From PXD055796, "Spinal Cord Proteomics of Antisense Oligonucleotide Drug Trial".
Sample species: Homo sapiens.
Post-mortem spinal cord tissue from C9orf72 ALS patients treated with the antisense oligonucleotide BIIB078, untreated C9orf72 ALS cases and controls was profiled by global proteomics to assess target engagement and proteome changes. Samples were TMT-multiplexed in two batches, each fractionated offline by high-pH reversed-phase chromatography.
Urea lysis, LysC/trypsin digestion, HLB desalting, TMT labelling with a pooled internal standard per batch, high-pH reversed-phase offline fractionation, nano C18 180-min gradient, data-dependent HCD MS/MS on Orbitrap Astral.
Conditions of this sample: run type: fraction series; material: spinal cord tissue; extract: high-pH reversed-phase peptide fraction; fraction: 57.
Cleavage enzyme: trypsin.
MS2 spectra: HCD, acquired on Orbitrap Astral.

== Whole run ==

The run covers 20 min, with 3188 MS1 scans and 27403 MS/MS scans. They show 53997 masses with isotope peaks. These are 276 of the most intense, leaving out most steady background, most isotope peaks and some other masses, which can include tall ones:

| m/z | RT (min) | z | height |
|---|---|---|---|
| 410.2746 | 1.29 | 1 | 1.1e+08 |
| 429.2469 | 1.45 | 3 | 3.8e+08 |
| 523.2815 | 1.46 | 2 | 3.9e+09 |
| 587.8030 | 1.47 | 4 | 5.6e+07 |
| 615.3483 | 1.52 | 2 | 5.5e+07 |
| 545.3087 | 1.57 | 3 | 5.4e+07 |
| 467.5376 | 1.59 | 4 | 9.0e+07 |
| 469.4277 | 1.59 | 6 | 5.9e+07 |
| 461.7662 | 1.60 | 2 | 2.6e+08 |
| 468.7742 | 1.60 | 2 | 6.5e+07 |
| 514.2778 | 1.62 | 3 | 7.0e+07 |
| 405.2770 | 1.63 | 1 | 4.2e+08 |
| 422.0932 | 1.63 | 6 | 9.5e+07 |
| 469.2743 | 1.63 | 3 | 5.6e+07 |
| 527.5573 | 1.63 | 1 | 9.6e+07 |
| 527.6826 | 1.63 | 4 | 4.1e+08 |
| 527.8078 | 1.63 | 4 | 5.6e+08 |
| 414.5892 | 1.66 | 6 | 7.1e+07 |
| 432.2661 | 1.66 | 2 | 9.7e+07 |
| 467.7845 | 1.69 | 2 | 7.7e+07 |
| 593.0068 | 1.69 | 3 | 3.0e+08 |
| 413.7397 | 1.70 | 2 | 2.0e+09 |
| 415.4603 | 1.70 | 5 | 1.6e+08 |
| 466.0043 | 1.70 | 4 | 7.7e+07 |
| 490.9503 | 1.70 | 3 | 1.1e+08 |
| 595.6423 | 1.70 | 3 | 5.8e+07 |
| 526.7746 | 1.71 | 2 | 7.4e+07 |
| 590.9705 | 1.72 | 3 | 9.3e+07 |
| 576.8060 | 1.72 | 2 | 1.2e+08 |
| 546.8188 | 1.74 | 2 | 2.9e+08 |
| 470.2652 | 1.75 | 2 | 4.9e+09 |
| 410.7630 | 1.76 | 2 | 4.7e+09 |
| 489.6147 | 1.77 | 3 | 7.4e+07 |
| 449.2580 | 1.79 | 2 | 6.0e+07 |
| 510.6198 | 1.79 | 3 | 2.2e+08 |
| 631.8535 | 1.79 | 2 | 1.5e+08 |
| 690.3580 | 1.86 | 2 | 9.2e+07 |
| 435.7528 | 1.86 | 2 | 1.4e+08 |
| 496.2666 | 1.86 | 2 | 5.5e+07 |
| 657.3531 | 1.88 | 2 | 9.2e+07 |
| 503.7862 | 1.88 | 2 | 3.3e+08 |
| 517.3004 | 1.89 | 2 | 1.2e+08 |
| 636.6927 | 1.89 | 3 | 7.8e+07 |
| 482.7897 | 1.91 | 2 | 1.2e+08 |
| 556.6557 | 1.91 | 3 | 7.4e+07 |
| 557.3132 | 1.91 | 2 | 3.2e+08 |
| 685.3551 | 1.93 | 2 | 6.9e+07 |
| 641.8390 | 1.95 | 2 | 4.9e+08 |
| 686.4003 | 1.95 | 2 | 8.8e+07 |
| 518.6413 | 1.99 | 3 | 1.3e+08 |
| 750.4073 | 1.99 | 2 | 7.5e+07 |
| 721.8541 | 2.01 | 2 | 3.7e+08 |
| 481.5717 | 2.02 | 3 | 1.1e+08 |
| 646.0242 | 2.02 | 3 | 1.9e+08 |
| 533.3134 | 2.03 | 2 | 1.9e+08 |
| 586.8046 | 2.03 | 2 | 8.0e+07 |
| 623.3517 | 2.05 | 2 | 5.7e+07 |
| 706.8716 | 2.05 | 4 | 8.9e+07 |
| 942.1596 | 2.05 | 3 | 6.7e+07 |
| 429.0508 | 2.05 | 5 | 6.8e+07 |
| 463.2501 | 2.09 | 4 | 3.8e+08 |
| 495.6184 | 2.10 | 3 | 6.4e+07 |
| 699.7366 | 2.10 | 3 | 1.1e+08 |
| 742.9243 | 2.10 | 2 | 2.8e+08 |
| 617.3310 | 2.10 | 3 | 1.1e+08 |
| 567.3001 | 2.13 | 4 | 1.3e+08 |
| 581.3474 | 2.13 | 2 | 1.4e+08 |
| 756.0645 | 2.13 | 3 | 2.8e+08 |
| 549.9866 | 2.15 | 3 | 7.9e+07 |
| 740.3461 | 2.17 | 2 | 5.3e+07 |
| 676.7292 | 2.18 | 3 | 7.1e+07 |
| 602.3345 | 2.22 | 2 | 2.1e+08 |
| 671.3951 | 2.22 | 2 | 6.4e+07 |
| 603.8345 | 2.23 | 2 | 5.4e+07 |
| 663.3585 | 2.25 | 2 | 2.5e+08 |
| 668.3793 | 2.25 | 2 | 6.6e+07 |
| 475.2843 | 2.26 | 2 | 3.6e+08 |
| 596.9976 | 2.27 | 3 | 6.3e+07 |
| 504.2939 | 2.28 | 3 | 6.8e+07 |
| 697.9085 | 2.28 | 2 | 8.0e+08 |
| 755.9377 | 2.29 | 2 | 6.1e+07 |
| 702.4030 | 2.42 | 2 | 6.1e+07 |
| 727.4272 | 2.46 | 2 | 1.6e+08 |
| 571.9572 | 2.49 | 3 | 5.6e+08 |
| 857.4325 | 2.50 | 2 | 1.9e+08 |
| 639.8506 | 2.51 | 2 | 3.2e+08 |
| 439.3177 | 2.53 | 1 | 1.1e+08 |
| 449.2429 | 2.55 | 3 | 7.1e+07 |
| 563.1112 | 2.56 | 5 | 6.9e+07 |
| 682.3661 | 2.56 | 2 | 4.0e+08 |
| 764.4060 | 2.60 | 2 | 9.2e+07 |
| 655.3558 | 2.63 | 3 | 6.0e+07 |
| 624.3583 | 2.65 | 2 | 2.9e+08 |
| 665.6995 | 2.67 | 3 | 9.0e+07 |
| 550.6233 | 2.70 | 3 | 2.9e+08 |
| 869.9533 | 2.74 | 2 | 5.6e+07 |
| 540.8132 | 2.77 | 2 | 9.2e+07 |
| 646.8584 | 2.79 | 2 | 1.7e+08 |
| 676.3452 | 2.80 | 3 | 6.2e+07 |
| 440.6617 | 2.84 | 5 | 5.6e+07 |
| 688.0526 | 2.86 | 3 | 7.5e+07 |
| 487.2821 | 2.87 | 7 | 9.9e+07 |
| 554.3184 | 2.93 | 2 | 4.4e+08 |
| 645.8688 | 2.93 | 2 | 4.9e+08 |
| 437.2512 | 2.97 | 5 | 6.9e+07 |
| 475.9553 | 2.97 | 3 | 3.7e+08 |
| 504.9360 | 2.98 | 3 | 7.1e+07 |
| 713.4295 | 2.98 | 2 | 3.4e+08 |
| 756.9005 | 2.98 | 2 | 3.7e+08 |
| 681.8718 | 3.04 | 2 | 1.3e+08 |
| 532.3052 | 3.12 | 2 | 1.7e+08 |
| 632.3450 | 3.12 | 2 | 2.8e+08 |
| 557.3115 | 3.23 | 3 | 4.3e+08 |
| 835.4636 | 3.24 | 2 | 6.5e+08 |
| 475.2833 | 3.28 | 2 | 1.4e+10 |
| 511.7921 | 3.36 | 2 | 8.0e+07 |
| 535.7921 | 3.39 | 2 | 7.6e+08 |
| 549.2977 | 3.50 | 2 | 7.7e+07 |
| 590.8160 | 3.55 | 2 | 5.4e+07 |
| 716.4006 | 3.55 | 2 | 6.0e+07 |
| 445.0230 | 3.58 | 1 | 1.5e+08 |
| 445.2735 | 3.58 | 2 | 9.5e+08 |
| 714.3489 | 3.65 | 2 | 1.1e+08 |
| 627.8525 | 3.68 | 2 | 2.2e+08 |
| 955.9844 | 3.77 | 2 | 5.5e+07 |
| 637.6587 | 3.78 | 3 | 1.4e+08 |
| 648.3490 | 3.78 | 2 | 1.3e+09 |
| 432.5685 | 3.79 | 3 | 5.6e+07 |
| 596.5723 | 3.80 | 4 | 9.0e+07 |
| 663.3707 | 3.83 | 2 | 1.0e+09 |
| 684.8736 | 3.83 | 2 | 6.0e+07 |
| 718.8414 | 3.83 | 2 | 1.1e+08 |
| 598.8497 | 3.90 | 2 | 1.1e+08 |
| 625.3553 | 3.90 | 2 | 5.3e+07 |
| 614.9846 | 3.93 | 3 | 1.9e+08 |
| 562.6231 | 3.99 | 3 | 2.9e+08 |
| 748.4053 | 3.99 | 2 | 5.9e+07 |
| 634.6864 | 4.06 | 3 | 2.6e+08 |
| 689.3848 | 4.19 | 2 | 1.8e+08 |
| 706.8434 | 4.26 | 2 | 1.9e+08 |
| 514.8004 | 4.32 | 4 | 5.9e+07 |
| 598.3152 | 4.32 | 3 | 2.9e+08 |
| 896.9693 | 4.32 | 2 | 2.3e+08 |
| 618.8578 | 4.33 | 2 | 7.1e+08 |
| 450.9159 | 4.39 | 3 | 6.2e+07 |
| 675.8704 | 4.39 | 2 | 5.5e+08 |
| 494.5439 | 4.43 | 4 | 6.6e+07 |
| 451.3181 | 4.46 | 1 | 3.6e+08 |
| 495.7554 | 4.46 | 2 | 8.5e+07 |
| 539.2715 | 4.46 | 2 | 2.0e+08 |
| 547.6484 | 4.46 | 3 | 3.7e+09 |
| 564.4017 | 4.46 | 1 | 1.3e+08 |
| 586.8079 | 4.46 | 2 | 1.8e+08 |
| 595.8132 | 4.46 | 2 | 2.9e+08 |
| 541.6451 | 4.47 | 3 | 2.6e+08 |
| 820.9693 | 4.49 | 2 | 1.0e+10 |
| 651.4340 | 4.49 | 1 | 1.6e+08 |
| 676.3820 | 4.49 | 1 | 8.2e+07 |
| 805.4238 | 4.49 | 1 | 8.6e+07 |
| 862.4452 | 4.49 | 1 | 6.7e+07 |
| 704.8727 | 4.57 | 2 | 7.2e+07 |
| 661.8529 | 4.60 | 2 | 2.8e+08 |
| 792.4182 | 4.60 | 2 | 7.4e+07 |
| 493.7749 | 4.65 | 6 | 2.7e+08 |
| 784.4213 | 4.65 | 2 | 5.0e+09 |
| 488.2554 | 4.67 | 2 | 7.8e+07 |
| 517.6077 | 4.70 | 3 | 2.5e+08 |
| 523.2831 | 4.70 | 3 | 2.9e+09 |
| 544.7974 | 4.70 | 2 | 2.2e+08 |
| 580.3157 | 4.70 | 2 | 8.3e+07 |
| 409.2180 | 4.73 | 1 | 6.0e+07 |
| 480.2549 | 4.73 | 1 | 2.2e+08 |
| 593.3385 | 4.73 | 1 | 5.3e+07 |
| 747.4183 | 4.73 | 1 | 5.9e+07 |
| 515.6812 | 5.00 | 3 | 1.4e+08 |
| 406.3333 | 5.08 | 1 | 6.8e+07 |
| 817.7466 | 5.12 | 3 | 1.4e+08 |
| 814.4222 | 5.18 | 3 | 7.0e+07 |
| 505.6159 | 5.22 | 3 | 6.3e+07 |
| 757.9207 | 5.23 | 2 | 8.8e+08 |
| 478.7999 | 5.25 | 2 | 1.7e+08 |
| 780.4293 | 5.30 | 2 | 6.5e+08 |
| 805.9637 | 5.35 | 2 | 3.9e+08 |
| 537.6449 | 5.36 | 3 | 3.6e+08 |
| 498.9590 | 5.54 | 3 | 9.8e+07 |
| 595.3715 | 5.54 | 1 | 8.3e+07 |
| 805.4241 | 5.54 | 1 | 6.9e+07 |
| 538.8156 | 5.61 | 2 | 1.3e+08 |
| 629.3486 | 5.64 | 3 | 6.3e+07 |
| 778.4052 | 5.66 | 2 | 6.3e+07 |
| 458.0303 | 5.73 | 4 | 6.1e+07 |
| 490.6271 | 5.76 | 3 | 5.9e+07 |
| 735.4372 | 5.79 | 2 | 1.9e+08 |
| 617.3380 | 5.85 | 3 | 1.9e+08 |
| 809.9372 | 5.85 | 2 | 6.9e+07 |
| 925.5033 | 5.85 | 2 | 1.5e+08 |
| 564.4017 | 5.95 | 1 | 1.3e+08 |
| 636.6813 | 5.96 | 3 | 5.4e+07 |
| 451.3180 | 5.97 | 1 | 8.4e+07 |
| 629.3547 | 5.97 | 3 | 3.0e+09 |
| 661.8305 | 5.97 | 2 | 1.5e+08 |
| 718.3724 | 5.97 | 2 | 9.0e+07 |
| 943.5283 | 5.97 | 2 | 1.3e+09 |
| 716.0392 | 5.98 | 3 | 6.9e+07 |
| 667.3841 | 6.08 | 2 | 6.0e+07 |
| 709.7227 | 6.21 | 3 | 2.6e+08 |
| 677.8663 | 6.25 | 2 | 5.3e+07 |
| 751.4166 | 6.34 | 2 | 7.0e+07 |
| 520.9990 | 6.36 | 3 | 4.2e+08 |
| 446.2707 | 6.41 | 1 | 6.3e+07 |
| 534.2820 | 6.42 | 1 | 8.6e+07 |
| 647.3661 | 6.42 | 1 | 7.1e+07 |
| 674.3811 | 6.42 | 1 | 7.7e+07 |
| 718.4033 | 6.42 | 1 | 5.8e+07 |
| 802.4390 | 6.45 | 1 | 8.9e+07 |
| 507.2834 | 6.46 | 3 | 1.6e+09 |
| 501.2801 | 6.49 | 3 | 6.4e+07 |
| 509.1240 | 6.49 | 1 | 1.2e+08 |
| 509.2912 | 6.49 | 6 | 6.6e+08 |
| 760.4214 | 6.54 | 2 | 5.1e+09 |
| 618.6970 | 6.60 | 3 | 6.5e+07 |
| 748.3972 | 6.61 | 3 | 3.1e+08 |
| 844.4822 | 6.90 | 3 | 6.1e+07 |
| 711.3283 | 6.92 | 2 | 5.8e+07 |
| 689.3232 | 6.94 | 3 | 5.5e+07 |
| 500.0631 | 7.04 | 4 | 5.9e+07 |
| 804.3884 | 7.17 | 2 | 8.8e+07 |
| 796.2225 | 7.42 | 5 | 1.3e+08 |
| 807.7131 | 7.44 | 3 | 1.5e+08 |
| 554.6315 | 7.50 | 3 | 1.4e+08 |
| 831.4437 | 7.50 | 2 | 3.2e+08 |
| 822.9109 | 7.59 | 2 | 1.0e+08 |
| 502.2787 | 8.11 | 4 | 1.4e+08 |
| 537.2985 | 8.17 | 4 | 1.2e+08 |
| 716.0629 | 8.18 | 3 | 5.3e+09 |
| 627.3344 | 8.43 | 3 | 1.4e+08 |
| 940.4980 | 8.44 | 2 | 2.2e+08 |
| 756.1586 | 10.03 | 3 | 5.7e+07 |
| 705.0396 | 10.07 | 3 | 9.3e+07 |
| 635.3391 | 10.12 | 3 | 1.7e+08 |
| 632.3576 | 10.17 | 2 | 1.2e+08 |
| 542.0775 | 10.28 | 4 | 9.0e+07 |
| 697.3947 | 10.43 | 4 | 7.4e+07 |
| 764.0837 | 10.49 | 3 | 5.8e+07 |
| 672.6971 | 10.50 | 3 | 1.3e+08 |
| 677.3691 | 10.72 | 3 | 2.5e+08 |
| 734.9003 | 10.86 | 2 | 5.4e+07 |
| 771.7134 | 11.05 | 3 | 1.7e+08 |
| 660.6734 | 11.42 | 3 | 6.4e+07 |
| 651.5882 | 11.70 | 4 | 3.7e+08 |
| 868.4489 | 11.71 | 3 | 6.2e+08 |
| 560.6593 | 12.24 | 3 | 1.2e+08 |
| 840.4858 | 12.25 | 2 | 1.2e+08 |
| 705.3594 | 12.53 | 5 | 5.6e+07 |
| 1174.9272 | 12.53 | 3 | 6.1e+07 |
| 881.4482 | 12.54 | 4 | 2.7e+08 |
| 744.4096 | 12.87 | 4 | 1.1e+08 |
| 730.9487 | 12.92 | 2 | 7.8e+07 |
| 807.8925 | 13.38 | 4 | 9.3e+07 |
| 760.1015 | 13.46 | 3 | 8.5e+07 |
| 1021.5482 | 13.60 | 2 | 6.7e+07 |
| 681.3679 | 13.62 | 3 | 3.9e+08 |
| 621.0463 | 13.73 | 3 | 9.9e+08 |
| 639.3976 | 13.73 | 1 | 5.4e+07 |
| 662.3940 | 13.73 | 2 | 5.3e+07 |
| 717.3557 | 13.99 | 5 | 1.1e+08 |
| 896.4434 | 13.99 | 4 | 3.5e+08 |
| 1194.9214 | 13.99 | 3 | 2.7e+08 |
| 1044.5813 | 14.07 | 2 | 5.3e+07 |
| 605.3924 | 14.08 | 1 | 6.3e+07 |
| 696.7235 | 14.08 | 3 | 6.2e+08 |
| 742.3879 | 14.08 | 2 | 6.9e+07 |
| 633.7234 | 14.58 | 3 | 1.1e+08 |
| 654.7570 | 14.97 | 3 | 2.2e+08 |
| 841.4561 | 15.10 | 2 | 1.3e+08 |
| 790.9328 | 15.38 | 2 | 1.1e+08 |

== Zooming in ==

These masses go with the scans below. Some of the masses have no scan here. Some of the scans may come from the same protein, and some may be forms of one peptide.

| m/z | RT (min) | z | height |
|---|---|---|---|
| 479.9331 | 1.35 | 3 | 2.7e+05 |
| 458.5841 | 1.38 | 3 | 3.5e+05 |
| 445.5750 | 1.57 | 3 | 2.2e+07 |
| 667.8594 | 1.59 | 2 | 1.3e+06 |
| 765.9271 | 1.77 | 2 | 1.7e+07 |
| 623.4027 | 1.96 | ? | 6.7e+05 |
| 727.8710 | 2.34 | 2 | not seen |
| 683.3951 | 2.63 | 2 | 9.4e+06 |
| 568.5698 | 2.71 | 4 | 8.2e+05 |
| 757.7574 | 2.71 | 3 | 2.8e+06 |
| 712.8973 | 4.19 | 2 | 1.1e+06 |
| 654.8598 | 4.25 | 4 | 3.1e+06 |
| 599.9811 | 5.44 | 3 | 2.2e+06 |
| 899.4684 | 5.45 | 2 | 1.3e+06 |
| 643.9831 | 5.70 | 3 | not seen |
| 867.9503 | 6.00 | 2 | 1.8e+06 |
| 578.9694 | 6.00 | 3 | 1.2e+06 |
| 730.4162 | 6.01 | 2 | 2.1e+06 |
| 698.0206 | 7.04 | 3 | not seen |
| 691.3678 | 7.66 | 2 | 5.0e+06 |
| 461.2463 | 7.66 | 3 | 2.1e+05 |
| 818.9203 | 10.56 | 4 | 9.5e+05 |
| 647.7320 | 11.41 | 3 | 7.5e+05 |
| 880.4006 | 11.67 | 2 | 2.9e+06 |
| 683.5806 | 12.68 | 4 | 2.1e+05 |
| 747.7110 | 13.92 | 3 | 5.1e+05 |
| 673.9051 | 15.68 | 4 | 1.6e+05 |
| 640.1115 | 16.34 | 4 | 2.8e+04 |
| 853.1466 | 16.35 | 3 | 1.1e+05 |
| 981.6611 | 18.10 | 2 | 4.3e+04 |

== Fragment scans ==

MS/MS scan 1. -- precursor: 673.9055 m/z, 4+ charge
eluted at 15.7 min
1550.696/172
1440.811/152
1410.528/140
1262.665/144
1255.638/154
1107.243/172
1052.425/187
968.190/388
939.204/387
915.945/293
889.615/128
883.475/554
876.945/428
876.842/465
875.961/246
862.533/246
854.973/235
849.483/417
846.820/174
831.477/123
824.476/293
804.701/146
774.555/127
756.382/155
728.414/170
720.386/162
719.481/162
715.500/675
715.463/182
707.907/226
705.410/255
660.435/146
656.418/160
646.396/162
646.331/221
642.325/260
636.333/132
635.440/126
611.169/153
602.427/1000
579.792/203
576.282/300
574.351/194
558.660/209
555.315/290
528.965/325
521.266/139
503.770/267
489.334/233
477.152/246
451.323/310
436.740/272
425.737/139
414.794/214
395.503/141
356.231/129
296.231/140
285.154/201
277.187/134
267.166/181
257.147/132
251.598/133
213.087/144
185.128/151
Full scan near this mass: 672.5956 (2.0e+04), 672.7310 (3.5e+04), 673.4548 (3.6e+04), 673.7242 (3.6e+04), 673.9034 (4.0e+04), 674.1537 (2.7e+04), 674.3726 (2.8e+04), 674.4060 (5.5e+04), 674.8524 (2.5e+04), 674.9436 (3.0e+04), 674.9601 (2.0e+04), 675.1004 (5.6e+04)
Top candidate: [TMTpro]-ALLIIVGNPLLLGHDPDWK[TMTpro]
Estimated probability: 99%
Not ruled out: -
Protein: Helicase MOV-10 (MOV10, Q9HCE1)
Annotation: y1 451.323; y4 849.483; y7^2+ 579.792; y8^2+ 636.333; y12^2+ 854.973; y13^2+ 883.475; b2 489.334; b3 602.427; b4 715.500; y4-H2O 831.477

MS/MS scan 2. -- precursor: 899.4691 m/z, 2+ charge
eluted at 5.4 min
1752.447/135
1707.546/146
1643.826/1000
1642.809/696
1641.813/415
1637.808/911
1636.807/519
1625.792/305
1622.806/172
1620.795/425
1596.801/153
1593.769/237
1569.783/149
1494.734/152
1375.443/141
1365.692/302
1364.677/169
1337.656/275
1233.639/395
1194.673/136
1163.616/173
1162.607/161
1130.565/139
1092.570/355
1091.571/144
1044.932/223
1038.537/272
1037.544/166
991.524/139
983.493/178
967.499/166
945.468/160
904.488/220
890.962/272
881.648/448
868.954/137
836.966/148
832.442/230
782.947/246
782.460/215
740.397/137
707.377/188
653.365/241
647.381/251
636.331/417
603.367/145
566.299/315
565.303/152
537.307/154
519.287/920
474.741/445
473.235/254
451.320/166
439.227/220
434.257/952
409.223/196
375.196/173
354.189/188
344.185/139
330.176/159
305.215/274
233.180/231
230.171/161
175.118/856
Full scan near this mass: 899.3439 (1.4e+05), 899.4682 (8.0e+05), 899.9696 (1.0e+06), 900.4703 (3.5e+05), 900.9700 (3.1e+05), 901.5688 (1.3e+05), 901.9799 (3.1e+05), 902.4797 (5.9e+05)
Top candidate: [TMTpro]-EMAATSAAIETATAR
Estimated probability: 99%
Not ruled out: -
Protein: Huntingtin-interacting protein 1 (HIP1, O00291)
Annotation: y1 175.118; y5 519.287; y8 832.442; y11 1091.571; y12 1162.607; y13 1233.639; y14 1364.677; b1 434.257; b2 565.303; b3 636.331; b4 707.377; b8 1037.544; y3-NH3 330.176; a2 537.307; parent-NH3^2+ 890.962; intact tag 305.215; y12 13C 1163.616

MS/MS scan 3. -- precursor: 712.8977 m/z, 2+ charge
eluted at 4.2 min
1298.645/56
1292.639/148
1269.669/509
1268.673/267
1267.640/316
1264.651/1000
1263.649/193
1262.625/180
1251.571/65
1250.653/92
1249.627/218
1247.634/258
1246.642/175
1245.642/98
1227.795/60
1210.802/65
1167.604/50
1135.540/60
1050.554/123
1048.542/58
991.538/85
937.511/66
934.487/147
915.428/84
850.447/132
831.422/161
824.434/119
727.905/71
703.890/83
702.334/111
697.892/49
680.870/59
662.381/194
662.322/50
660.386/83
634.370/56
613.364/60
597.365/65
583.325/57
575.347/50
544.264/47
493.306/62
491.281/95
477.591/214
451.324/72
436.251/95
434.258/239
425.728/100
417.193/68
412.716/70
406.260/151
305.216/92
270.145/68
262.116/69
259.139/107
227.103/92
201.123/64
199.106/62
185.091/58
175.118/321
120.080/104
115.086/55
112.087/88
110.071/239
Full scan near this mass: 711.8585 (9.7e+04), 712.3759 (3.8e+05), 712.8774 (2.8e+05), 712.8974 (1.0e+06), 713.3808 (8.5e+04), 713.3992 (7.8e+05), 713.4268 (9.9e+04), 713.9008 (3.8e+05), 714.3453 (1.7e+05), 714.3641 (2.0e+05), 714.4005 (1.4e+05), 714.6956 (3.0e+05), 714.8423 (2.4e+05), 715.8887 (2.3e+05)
Top candidate: [TMTpro]-EISESLSVTR
Estimated probability: 99%
Not ruled out: -
Protein: Collagen alpha-1(XXVIII) chain (COL28A1, Q2UY09)
Annotation: y1 175.118; y5 575.347; y6 662.381; y9 991.538; b1 434.258; b3 634.370; b5 850.447; b7 1050.554; y2-NH3 259.139; a1 406.260; parent-H2O^2+ 703.890; immonium R-NH3 112.087

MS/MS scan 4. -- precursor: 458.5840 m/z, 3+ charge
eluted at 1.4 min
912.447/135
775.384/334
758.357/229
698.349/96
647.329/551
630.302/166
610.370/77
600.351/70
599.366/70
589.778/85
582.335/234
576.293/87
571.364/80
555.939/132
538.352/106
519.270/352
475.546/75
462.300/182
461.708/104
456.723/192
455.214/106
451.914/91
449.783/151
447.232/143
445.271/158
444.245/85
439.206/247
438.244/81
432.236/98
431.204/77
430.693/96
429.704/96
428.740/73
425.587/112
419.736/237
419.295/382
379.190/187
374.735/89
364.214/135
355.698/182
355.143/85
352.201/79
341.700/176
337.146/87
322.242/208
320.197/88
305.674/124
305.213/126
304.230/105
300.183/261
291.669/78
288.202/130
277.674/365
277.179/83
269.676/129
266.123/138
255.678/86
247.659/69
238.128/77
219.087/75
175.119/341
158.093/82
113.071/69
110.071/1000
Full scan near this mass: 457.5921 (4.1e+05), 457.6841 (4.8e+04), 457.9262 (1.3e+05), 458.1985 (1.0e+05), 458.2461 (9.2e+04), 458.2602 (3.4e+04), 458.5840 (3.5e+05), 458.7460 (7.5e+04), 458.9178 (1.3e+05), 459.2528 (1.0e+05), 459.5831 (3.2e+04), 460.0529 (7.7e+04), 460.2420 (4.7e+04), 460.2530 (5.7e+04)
Top candidate: [TMTpro]-R[Deamidated]HQQAC[Carbamidomethyl]LR
Estimated probability: 90%
Not ruled out: -
Protein: Pleckstrin homology domain-containing family A member 5 (PLEKHA5, Q9HAU0)
Annotation: y1 175.119; y2 288.202; y4 519.270; y5 647.329; y6 775.384; y7 912.447; y7^2+ 456.723; b1 462.300; b2 599.366; b2^2+ 300.183; b3^2+ 364.214; y1-NH3 158.093; y3-NH3 431.204; y5-NH3 630.302; y6-NH3 758.357; b2-NH3 582.335; b2-NH3^2+ 291.669; b3-NH3^2+ 355.698; a2 571.364; int HQ-CO 238.128; int HQ 266.123; immonium H 110.071; intact tag 305.213

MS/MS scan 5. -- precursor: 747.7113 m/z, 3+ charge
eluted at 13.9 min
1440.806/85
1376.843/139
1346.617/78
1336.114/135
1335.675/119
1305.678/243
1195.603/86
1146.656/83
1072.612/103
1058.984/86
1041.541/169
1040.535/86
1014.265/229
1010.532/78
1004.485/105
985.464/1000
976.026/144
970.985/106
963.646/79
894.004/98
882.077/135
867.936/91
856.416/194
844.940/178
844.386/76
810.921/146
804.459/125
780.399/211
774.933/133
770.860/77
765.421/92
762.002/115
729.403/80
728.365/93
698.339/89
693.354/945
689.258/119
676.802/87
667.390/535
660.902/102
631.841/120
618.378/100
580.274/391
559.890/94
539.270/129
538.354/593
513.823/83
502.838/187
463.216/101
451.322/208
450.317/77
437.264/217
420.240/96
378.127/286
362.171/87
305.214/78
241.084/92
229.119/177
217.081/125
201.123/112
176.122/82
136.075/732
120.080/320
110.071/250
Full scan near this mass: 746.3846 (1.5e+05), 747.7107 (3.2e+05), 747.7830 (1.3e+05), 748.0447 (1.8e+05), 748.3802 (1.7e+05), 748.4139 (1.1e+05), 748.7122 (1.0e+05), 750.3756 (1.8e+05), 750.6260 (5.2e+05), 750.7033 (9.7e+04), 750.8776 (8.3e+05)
Top candidate: [TMTpro]-DC[Carbamidomethyl]LYEVFDDLESK[TMTpro]
Estimated probability: 99%
Not ruled out: -
Protein: Protein FAM118B (FAM118B, Q9BPY3)
Annotation: y1 451.322; y2 538.354; y3 667.390; y6 1010.532; b1 420.240; b2 580.274; b3 693.354; b4 856.416; b5 985.464; b8 1346.617; int EV-CO 201.123; int ES 217.081; int EV 229.119; int VFD 362.171; int FDD 378.127; immonium F 120.080; immonium Y 136.075; intact tag 305.214

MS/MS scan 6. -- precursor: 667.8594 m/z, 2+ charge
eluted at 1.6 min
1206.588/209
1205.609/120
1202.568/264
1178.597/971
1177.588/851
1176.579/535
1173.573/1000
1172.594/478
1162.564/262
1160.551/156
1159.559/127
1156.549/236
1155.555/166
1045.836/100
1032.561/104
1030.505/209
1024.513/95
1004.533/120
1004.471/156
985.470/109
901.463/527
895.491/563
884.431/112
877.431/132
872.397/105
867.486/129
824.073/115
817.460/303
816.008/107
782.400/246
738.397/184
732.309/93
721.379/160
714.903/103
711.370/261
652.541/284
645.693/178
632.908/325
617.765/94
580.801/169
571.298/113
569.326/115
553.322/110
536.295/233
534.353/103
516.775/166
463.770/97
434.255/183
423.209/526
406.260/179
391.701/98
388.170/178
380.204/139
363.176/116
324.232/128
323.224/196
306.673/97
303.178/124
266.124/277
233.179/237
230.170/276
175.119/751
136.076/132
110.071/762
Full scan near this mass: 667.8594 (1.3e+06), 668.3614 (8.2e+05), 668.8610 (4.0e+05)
Top candidate: [TMTpro]-EYNALHQR
Estimated probability: 99%
Not ruled out: -
Protein: C-Jun-amino-terminal kinase-interacting protein 4 (SPAG9, O60271) (or a close relative)
Annotation: y1 175.119; y2 303.178; y4 553.322; y6 738.397; y7 901.463; b1 434.255; b3 711.370; b4 782.400; b5 895.491; b6 1032.561; b6^2+ 516.775; b7^2+ 580.801; y3-NH3 423.209; y4-NH3 536.295; y6-NH3 721.379; y7-NH3 884.431; a1 406.260; a2 569.326; a5 867.486; immonium H 110.071; immonium Y 136.076

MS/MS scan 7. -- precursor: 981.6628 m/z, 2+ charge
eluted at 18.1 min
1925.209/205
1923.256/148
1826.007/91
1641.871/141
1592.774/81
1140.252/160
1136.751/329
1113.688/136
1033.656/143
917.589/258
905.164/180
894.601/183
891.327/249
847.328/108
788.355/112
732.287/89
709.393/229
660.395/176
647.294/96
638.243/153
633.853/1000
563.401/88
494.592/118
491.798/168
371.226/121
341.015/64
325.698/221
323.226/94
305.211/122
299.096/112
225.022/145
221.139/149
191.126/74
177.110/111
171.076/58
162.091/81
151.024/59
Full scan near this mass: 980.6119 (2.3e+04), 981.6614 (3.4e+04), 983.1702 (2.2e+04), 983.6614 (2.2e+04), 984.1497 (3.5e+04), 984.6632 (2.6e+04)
Top candidate: unassigned

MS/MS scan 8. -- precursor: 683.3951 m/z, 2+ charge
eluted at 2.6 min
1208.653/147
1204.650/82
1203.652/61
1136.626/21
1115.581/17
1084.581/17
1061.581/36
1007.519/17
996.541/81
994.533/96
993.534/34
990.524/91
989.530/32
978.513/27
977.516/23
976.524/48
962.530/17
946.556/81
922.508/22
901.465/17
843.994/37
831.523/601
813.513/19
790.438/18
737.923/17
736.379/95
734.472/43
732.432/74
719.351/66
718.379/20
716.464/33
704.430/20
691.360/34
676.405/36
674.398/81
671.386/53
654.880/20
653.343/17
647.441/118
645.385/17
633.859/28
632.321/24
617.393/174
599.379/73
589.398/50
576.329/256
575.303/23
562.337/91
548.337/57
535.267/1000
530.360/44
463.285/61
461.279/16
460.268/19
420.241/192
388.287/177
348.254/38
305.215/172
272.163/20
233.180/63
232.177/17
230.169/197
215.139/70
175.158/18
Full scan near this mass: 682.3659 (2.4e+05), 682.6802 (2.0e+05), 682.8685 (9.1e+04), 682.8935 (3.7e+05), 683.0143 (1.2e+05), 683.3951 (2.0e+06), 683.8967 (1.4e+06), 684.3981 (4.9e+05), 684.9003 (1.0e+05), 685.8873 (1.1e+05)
Top candidate: [TMTpro]-DDPSK[TMTpro]PV
Estimated probability: 95%
Not ruled out: -
Protein: Large ribosomal subunit protein uL3 (RPL3, P39023)
Annotation: y2 215.139; y3 647.441; y4 734.472; y5 831.523; y6 946.556; b1 420.241; b2 535.267; b3 632.321; b4 719.351; b5^2+ 576.329; y4-H2O 716.464; y5-H2O 813.513; a4 691.360; int K[TMTpro]P 530.360; int PSK[TMTpro]-H2O 599.379; int PSK[TMTpro] 617.393; intact tag 305.215

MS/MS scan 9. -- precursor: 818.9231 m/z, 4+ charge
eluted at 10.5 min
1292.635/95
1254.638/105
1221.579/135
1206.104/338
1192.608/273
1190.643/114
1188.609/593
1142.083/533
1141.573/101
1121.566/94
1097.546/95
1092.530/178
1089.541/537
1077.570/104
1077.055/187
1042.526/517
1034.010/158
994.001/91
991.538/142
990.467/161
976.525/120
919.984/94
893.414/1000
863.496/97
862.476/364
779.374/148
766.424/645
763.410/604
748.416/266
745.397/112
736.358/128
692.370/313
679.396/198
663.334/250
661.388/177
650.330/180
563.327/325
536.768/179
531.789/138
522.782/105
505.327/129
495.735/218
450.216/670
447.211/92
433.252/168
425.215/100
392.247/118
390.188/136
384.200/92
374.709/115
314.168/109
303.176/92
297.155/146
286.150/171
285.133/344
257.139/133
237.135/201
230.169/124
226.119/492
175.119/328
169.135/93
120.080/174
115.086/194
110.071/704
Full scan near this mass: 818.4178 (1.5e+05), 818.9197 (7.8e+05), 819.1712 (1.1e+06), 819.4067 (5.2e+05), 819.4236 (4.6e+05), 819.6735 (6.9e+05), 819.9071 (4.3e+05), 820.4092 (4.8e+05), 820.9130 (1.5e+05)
Top candidate: [TMTpro]-SLSSSPQAQPPRPAELSDEEVAELFQR
Estimated probability: 99%
Not ruled out: -
Protein: GRIP1-associated protein 1 (GRIPAP1, Q4V328)
Annotation: y1 175.119; y2 303.176; y4 563.327; y5 692.370; y6 763.410; y7 862.476; b1 392.247; b2 505.327; b4 679.396; b5 766.424; b7 991.538; b9 1190.643; b18^2+ 1077.055; b19^2+ 1141.573; b20^2+ 1206.104; y2-NH3 286.150; y6-H2O 745.397; y19-NH3^2+ 1097.546; b4-H2O 661.388; b5-H2O 748.416; int PQA 297.155; int AEL 314.168; int PQAQ 425.215; immonium F 120.080

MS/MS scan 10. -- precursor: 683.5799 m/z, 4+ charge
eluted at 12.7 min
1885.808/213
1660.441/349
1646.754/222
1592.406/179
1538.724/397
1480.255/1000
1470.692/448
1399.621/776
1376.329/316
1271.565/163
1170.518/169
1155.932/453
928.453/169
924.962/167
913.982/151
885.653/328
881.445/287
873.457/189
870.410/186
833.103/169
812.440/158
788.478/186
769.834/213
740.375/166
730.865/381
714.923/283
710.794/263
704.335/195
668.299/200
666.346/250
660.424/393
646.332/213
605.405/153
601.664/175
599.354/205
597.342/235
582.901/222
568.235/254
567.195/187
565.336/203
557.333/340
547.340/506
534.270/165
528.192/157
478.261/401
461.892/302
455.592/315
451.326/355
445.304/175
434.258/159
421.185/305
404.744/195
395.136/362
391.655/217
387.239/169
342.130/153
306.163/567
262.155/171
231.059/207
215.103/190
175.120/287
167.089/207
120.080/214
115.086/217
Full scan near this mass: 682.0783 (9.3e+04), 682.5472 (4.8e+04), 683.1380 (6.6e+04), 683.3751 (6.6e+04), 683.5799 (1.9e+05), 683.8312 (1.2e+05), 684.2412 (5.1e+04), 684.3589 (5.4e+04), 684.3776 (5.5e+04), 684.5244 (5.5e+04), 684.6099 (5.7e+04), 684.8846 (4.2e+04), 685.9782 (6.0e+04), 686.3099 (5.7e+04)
Top candidate: [TMTpro]-ELLQNADDANATEC[Carbamidomethyl]SFLIDMR with an M+1 precursor
Estimated probability: 98%
Not ruled out: -
Protein: Sacsin (SACS, Q9NZJ4)
Annotation: y1 175.120; y2 306.163; y3 421.185; y4 534.270; y7 881.445; y9 1170.518; y10 1271.565; b1 434.258; b2 547.340; b3 660.424; b4 788.478; immonium F 120.080

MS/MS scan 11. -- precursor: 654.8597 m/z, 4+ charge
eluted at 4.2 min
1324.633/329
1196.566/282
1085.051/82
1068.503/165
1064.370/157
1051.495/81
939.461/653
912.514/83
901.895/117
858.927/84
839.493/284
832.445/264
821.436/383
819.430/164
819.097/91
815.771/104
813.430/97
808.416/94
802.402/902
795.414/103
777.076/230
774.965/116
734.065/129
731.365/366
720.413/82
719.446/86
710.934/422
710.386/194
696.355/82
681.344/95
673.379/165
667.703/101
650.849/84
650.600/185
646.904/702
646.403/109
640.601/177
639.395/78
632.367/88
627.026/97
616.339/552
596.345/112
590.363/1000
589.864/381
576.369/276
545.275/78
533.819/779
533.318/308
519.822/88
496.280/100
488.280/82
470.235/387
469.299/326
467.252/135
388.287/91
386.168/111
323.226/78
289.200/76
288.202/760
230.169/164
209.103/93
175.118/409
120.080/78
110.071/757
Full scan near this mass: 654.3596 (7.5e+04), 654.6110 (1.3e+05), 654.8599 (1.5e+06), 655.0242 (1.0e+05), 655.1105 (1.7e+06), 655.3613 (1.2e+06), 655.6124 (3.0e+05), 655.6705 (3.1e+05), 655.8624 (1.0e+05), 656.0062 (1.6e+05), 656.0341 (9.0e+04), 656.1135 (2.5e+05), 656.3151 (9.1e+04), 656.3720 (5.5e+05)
Top candidate: [TMTpro]-K[TMTpro]AEELIQQEHADQAEIR
Estimated probability: 99%
Not ruled out: -
Protein: Interferon-induced protein with tetratricopeptide repeats 2 (IFIT2, P09913)
Annotation: y1 175.118; y2 288.202; y4 488.280; y5 616.339; y6 731.365; y7 802.402; y8 939.461; y8^2+ 470.235; y9 1068.503; y10 1196.566; y11 1324.633; b3^2+ 469.299; b4^2+ 533.819; b5^2+ 590.363; b6^2+ 646.904; b7^2+ 710.934; b8^2+ 774.965; b9^2+ 839.493; b12^3+ 667.703; b13^3+ 710.386; b14^3+ 734.065; b15^3+ 777.076; parent-NH3^4+ 650.600; int HA 209.103; int QQE 386.168; immonium H 110.071; parent-NH3^4+ 13C 650.849

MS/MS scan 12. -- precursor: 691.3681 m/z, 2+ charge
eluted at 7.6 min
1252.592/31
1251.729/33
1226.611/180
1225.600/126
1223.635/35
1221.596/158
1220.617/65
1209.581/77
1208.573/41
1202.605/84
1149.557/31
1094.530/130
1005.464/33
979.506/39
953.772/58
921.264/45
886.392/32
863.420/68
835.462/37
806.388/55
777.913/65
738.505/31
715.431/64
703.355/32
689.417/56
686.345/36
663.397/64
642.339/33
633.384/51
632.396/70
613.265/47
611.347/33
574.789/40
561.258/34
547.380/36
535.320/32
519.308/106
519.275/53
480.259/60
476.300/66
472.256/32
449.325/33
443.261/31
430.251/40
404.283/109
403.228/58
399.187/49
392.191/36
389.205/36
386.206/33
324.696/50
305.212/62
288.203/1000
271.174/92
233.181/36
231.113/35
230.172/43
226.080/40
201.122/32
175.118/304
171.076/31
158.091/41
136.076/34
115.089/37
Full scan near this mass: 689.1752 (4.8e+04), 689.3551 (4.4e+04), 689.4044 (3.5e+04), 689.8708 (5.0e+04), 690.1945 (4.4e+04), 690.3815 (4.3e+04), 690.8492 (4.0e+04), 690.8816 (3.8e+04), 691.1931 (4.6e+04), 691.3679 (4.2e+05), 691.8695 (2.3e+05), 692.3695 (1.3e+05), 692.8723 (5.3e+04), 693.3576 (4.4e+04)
Top candidate: [TMTpro]-VDLTMDDIR
Estimated probability: 99%
Not ruled out: -
Protein: Phosphatidylinositol transfer protein alpha isoform (PITPNA, Q00169)
Annotation: y1 175.118; y2 288.203; y3 403.228; y7 863.420; b1 404.283; b2 519.308; b3 632.396; b6 979.506; b7 1094.530; y1-NH3 158.091; y2-NH3 271.174; y3-NH3 386.206; b4-H2O 715.431; intact tag 305.212

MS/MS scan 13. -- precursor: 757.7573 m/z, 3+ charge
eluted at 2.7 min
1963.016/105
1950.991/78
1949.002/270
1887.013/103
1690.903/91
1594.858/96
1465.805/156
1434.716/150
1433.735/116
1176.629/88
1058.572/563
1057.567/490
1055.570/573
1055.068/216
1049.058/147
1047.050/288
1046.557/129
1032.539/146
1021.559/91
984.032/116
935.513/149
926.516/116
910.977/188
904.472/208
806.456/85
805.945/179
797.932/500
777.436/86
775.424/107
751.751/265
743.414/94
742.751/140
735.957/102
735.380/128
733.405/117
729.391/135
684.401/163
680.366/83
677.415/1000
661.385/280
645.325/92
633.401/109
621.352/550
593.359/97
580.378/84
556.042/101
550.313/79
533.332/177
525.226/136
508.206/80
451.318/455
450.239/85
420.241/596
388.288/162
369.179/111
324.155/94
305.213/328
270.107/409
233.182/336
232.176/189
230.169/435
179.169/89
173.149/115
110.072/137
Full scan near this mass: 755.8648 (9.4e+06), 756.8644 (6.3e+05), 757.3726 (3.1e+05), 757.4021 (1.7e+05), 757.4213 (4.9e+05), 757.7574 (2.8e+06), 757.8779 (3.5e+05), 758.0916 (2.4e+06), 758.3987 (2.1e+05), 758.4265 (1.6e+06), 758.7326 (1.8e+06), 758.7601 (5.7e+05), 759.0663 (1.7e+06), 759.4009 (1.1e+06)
Top candidate: [TMTpro]-DLQGGEK[TMTpro]EEPEK[TMTpro]
Estimated probability: 99%
Not ruled out: -
Protein: Synaptotagmin-2 (SYT2, Q8N9I0)
Annotation: y1 451.318; y3 677.415; y4 806.456; y6^2+ 684.401; y8^2+ 777.436; y9^2+ 805.945; y11^2+ 926.516; b1 420.241; b2 533.332; b3 661.385; b5 775.424; b6 904.472; b8 1465.805; b8^2+ 733.405; b9 1594.858; b9^2+ 797.932; b11^2+ 910.977; parent-H2O^3+ 751.751; intact tag 305.213

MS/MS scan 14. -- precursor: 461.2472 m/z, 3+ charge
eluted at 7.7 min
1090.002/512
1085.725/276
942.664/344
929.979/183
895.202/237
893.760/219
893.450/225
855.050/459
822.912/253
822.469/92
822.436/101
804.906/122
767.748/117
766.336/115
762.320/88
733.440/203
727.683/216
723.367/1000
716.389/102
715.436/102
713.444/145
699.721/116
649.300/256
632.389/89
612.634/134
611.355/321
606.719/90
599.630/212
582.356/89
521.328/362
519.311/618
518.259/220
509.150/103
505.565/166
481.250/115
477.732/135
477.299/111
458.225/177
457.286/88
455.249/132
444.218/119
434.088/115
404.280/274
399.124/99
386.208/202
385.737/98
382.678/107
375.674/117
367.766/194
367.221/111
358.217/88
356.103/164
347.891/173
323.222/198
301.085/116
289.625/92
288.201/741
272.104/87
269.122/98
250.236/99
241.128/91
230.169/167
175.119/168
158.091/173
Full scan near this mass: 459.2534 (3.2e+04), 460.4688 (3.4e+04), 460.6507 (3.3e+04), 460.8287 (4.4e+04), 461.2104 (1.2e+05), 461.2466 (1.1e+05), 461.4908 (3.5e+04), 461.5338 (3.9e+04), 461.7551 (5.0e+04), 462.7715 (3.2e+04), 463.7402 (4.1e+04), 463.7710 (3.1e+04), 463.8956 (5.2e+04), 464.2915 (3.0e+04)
The same neutral mass as scan 12, in a different charge state and at about the same time. Recurring here: scan 12's b1, b2, b3, y1 and y2.
Top candidate: [TMTpro]-VDLTMDDIR
Estimated probability: 99%
Not ruled out: -
Protein: Phosphatidylinositol transfer protein alpha isoform (PITPNA, Q00169)
Annotation: y1 175.119; y2 288.201; y4 518.259; y5 649.300; y6^2+ 375.674; b1 404.280; b2 519.311; b3 632.389; b4 733.440; y1-NH3 158.091; y3-NH3 386.208; b4-H2O 715.436; parent-H2O^3+ 455.249

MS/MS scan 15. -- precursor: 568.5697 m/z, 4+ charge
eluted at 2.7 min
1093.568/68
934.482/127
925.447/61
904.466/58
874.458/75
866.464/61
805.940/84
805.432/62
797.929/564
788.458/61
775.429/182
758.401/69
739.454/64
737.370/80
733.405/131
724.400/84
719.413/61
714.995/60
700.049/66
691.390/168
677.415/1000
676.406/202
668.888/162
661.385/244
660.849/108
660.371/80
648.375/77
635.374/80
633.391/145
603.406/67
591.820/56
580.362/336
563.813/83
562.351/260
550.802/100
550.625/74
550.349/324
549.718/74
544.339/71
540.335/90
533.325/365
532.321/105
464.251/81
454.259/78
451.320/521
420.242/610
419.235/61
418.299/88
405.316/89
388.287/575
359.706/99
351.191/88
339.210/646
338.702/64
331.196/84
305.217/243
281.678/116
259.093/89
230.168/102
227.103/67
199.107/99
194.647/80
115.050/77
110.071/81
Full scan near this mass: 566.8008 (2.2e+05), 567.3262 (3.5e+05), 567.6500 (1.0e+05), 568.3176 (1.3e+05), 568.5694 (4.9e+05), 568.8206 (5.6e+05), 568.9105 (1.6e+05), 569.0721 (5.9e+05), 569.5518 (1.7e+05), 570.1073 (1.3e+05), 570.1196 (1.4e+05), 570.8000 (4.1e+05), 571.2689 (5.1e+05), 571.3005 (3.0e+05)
The same neutral mass as scan 13, in a different charge state and at about the same time. Recurring here: that scan's b3, b5, b6, b8^2+, b9^2+, y1, y3 and y9^2+.
Top candidate: [TMTpro]-DLQGGEK[TMTpro]EEPEK[TMTpro]
Estimated probability: 99%
Not ruled out: -
Protein: Synaptotagmin-2 (SYT2, Q8N9I0)
Annotation: y1 451.320; y2 580.362; y3 677.415; y3^2+ 339.210; y9^2+ 805.940; b1 420.242; b2 533.325; b3 661.385; b5 775.429; b6 904.466; b7^2+ 668.888; b8^2+ 733.405; b9^2+ 797.929; y2-H2O 562.351; y2-H2O^2+ 281.678; y4-H2O 788.458; b5-NH3 758.401; b7-NH3^2+ 660.371; b8-H2O^2+ 724.400; a3 633.391; int GG 115.050; int EP-CO 199.107; int EP 227.103; int EE 259.093; int EK[TMTpro]E 691.390

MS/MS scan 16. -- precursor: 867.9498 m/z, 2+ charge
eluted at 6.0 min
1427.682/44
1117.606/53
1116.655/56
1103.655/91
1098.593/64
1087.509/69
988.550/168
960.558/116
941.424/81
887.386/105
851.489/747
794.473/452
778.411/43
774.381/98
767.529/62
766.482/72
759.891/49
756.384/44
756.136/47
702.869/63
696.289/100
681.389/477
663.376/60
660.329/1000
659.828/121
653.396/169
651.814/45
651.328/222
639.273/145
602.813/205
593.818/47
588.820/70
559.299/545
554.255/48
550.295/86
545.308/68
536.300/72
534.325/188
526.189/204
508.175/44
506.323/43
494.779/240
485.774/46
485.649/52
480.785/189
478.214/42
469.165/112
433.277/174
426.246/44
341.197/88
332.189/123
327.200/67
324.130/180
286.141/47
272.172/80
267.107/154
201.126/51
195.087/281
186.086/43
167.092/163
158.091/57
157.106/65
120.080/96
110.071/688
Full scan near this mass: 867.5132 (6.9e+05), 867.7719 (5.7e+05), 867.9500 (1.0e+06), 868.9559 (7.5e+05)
Top candidate: [TMTpro]-QTFIGHESDINAV
Estimated probability: 99%
Not ruled out: -
Protein: Guanine nucleotide-binding protein G(I)/G(S)/G(T) subunit beta-2 (GNB2, P62879)
Annotation: y9 941.424; y12^2+ 651.814; b1 433.277; b2 534.325; b3 681.389; b4 794.473; b5 851.489; b6 988.550; b6^2+ 494.779; b7 1117.606; b7^2+ 559.299; b8^2+ 602.813; b9^2+ 660.329; y3-NH3 286.141; b3-H2O 663.376; b6-H2O^2+ 485.774; b7-H2O^2+ 550.295; b8-H2O^2+ 593.818; b9-H2O^2+ 651.328; a2 506.323; a3 653.396; a6 960.558; int NA-CO 158.091; int GH-CO 167.092; int NA 186.086; int GH 195.087; int HE 267.107; int GHE 324.130; int HESD 469.165; immonium H 110.071; immonium F 120.080

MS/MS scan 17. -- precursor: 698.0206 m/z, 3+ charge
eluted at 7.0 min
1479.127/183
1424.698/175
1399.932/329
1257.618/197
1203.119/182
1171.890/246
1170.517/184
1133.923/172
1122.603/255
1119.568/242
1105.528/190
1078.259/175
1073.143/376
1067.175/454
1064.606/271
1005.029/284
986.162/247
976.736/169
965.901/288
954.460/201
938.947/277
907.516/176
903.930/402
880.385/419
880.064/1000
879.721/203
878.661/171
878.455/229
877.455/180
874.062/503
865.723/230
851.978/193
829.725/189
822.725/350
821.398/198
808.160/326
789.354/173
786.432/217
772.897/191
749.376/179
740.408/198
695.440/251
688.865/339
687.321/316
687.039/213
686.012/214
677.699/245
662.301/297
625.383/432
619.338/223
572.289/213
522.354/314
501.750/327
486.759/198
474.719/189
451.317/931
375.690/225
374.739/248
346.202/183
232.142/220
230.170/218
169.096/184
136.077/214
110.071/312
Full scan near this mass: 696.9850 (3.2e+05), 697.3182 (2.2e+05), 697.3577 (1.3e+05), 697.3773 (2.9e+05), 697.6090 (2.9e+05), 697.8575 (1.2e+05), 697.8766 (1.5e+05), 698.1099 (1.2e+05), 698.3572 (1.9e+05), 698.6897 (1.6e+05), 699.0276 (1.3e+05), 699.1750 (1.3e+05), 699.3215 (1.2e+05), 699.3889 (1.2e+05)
Top candidate: [TMTpro]-EGQMESVEAAMSSK[TMTpro]
Estimated probability: 60%
Not ruled out: -
Protein: Thyroxine-binding globulin (SERPINA7, P05543), if the peptide is right
Annotation: y1 451.317; y3 625.383; b3 619.338; y13-NH3^2+ 821.398

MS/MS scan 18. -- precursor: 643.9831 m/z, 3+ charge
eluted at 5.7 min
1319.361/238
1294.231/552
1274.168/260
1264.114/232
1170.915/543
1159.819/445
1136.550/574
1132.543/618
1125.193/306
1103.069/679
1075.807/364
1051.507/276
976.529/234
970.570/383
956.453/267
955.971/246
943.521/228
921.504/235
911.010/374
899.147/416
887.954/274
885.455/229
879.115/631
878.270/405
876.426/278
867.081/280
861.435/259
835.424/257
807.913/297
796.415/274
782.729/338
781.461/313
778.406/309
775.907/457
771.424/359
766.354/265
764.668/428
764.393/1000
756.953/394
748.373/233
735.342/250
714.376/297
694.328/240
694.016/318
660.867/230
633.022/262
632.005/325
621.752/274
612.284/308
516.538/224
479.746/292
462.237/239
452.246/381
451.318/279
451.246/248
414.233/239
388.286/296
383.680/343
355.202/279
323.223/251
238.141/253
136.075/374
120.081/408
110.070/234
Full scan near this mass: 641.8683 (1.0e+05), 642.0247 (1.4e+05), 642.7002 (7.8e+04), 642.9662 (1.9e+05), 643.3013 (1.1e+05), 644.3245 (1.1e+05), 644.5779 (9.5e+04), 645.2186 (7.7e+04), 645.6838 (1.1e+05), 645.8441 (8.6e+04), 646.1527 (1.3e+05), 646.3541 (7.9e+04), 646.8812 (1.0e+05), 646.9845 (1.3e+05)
Top candidate: [TMTpro]-M[Oxidation]C[Carbamidomethyl]PGLSEAPELYSR
Estimated probability: 90%
Not ruled out: -
Protein: Mas-related G-protein coupled receptor member F (MRGPRF, Q96AM1)
Annotation: y6 764.393; y7 835.424; y9 1051.507; b1 452.246; b2 612.284; b4 766.354; b5-H2O 861.435; immonium Y 136.075

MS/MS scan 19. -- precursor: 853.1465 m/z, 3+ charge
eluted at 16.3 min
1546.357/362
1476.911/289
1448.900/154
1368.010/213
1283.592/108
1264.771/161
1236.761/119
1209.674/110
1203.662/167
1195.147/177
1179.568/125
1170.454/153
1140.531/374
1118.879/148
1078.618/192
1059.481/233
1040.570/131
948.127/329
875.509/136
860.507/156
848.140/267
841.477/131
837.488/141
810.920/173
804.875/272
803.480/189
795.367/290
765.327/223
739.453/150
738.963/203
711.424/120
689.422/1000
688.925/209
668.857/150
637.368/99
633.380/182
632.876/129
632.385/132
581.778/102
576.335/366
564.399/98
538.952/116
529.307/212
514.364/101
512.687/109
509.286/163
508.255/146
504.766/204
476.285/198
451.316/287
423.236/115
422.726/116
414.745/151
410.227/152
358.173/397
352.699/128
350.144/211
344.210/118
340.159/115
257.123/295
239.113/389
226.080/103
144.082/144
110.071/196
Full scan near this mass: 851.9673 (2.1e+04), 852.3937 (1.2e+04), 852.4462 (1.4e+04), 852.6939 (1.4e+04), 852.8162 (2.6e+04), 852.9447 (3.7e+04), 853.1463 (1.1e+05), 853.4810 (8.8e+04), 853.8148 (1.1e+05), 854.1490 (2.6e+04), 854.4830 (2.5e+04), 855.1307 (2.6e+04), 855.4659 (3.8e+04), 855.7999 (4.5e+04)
Top candidate: [TMTpro]-RLETFLSLLVQNLAPAETHT
Estimated probability: 90%
Not ruled out: -
Protein: Inositol polyphosphate 1-phosphatase (INPP1, P49441)
Annotation: y2 257.123; y3 358.173; b5^2+ 476.285; b7^2+ 576.335; b8 1264.771; b8^2+ 632.876; b9^2+ 689.422; b10 1476.911; b10^2+ 738.963; y2-H2O 239.113; y3-H2O 340.159; y19-NH3^2+ 1040.570; a8 1236.761; immonium H 110.071; b8^2+ 13C 633.380

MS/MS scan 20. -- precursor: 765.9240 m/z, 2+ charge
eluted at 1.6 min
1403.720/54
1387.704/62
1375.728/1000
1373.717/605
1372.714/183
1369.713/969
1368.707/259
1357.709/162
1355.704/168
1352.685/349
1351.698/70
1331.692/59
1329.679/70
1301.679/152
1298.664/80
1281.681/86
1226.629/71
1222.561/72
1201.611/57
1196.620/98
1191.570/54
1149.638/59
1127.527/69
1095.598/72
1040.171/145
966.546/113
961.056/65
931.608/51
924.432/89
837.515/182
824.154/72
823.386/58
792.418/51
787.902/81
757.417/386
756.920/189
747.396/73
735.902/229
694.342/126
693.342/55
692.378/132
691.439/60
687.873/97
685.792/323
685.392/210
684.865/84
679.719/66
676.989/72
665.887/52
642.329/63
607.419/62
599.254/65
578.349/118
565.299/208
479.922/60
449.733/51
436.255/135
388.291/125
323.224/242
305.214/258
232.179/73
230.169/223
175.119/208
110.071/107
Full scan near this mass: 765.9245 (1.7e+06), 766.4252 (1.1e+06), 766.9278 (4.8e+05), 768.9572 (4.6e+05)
Top candidate: [TMTpro]-MEEETK[TMTpro]R
Estimated probability: 99%
Not ruled out: -
Protein: Phosphatidylinositol transfer protein alpha isoform (PITPNA, Q00169)
Annotation: y1 175.119; y2 607.419; y4 837.515; y5 966.546; y6 1095.598; b1 436.255; b2 565.299; b3 694.342; b4 823.386; b5 924.432; y3-NH3 691.439; parent-H2O^2+ 756.920; parent-NH3^2+ 757.417; intact tag 305.214

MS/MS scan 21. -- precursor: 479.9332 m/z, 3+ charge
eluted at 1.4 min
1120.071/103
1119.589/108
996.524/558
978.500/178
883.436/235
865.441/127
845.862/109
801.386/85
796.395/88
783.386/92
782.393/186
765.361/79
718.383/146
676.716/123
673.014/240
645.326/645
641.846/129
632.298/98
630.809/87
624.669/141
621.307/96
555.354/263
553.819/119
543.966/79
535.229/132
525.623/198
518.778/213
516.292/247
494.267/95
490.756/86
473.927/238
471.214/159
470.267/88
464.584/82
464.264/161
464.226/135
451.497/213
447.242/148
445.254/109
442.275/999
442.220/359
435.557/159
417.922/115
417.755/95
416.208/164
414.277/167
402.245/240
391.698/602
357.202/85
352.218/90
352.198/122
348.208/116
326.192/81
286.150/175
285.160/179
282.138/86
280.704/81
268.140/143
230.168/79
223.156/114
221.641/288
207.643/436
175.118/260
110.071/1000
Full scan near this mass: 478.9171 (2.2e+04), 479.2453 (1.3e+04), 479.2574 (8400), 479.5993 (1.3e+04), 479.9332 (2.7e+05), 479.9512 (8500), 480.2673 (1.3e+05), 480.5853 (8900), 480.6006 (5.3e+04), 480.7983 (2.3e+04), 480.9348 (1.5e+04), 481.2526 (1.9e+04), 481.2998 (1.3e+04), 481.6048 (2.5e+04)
Top candidate: [TMTpro]-HLTHENVQR
Estimated probability: 99%
Not ruled out: -
Protein: Splicing factor 3A subunit 3 (SF3A3, Q12874)
Annotation: y1 175.118; y3 402.245; y4 516.292; y5 645.326; y6 782.393; y6^2+ 391.698; y7 883.436; y7^2+ 442.220; y8 996.524; b1 442.275; b1^2+ 221.641; b2 555.354; b6^2+ 518.778; y2-NH3 286.150; y6-NH3 765.361; y7-H2O 865.441; y8-H2O 978.500; a1 414.277; parent-H2O^3+ 473.927; int LTH 352.198; immonium H 110.071

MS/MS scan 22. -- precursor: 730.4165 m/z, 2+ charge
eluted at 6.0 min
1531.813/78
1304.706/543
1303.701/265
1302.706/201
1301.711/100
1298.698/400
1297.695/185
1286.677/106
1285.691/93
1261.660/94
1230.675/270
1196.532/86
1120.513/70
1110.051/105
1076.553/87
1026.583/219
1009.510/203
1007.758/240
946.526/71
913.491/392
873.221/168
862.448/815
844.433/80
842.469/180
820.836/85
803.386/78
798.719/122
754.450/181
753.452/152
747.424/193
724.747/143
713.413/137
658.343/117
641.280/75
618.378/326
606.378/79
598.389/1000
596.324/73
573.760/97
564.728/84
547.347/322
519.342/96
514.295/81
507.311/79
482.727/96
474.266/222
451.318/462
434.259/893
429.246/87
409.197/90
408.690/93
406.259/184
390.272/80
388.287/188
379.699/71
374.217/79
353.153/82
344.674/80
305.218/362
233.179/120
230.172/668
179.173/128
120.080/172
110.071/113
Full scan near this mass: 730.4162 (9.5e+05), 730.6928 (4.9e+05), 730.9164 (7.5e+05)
Top candidate: [TMTpro]-EIAQ[Deamidated]DFK[TMTpro]
Estimated probability: 99%
Not ruled out: -
Protein: Histone H3.3 (H3-3A, P84243) (or a close relative)
Annotation: y1 451.318; y2 598.389; y3 713.413; y4 842.469; y5 913.491; y6 1026.583; b1 434.259; b2 547.347; b3 618.378; b4 747.424; b5 862.448; b6 1009.510; b5-H2O 844.433; a1 406.259; a2 519.342; immonium F 120.080

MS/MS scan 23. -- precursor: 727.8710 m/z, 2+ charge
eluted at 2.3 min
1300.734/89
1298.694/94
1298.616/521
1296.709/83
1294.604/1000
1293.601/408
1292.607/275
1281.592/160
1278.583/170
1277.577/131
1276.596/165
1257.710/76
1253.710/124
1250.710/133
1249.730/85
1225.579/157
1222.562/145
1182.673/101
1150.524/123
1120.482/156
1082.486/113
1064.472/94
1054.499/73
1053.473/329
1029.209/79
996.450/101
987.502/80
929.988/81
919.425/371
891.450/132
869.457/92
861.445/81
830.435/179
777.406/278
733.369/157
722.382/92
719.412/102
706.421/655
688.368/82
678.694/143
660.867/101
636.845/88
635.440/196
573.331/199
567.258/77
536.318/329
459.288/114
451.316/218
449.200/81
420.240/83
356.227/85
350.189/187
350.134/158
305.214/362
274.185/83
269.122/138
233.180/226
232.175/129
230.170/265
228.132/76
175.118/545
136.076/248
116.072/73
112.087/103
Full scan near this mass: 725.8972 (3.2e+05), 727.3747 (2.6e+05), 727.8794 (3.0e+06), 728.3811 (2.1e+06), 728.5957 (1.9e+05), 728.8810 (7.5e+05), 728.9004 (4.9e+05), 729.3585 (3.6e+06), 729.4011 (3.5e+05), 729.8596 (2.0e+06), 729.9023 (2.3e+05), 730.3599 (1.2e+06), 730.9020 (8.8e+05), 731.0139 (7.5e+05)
Top candidate: [TMTpro]-PGNC[Carbamidomethyl]GEYVVR
Estimated probability: 99%
Not ruled out: -
Protein: Collagen alpha-1(XXVIII) chain (COL28A1, Q2UY09)
Annotation: y1 175.118; y2 274.185; y4 536.318; y6 722.382; y8 996.450; y9 1053.473; b2 459.288; b3 573.331; b6 919.425; b7 1082.486; y3-NH3 356.227; b7-H2O 1064.472; a7 1054.499; int GEY 350.134; int GEYV 449.200; immonium R-NH3 112.087; immonium Y 136.076; intact tag 305.214

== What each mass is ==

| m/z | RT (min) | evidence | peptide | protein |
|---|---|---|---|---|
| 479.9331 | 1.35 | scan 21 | [TMTpro]-HLTHENVQR | SF3A3 |
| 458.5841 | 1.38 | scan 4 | [TMTpro]-R[Deamidated]HQQAC[Carbamidomethyl]LR | PLEKHA5 |
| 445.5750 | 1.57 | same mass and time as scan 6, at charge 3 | [TMTpro]-EYNALHQR | SPAG9 (or a close relative) |
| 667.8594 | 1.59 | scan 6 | [TMTpro]-EYNALHQR | SPAG9 (or a close relative) |
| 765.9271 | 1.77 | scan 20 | [TMTpro]-MEEETK[TMTpro]R | PITPNA |
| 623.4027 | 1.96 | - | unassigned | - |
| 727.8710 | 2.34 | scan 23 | [TMTpro]-PGNC[Carbamidomethyl]GEYVVR | COL28A1 |
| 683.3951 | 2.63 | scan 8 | [TMTpro]-DDPSK[TMTpro]PV | RPL3 |
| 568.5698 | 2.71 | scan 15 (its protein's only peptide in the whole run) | [TMTpro]-DLQGGEK[TMTpro]EEPEK[TMTpro] | SYT2 (rests on one peptide) |
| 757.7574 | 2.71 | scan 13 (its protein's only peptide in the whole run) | [TMTpro]-DLQGGEK[TMTpro]EEPEK[TMTpro] | SYT2 (rests on one peptide) |
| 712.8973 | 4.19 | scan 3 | [TMTpro]-EISESLSVTR | COL28A1 |
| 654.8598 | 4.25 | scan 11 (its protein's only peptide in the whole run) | [TMTpro]-K[TMTpro]AEELIQQEHADQAEIR | IFIT2 (rests on one peptide) |
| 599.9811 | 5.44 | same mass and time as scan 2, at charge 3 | [TMTpro]-EMAATSAAIETATAR | HIP1 |
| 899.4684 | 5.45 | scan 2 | [TMTpro]-EMAATSAAIETATAR | HIP1 |
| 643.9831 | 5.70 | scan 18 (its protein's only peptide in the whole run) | [TMTpro]-M[Oxidation]C[Carbamidomethyl]PGLSEAPELYSR | MRGPRF (rests on one peptide) |
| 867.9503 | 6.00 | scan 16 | [TMTpro]-QTFIGHESDINAV | GNB2 |
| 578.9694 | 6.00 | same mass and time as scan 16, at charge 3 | [TMTpro]-QTFIGHESDINAV | GNB2 |
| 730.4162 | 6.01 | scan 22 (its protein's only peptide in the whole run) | [TMTpro]-EIAQ[Deamidated]DFK[TMTpro] | H3-3A (or a close relative) (rests on one peptide) |
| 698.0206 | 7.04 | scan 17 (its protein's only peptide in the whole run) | [TMTpro]-EGQMESVEAAMSSK[TMTpro] (uncertain) | SERPINA7, if the peptide is right (rests on one peptide) |
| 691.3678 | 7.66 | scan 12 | [TMTpro]-VDLTMDDIR | PITPNA |
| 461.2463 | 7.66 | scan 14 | [TMTpro]-VDLTMDDIR | PITPNA |
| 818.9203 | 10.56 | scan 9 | [TMTpro]-SLSSSPQAQPPRPAELSDEEVAELFQR | GRIPAP1 |
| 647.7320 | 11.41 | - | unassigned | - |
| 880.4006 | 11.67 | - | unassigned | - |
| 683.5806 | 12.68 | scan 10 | [TMTpro]-ELLQNADDANATEC[Carbamidomethyl]SFLIDMR with an M+1 precursor | SACS |
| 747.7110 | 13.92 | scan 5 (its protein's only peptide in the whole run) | [TMTpro]-DC[Carbamidomethyl]LYEVFDDLESK[TMTpro] | FAM118B (rests on one peptide) |
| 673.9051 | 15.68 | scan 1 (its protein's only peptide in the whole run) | [TMTpro]-ALLIIVGNPLLLGHDPDWK[TMTpro] | MOV10 (rests on one peptide) |
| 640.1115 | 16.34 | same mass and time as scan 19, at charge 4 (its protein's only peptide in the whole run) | [TMTpro]-RLETFLSLLVQNLAPAETHT | INPP1 (rests on one peptide) |
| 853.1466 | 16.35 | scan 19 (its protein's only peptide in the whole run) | [TMTpro]-RLETFLSLLVQNLAPAETHT | INPP1 (rests on one peptide) |
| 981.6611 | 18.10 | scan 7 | unassigned | - |

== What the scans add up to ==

- Scans 3 and 23: 2 peptides of Collagen alpha-1(XXVIII) chain (COL28A1, Q2UY09). These scans cover residues 1018-1027 and 1078-1087 of its 1125 residues.
- Scans 12, 14 and 20: 2 peptides of Phosphatidylinositol transfer protein alpha isoform (PITPNA, Q00169). These scans cover residues 236-244 and 246-252 of its 270 residues.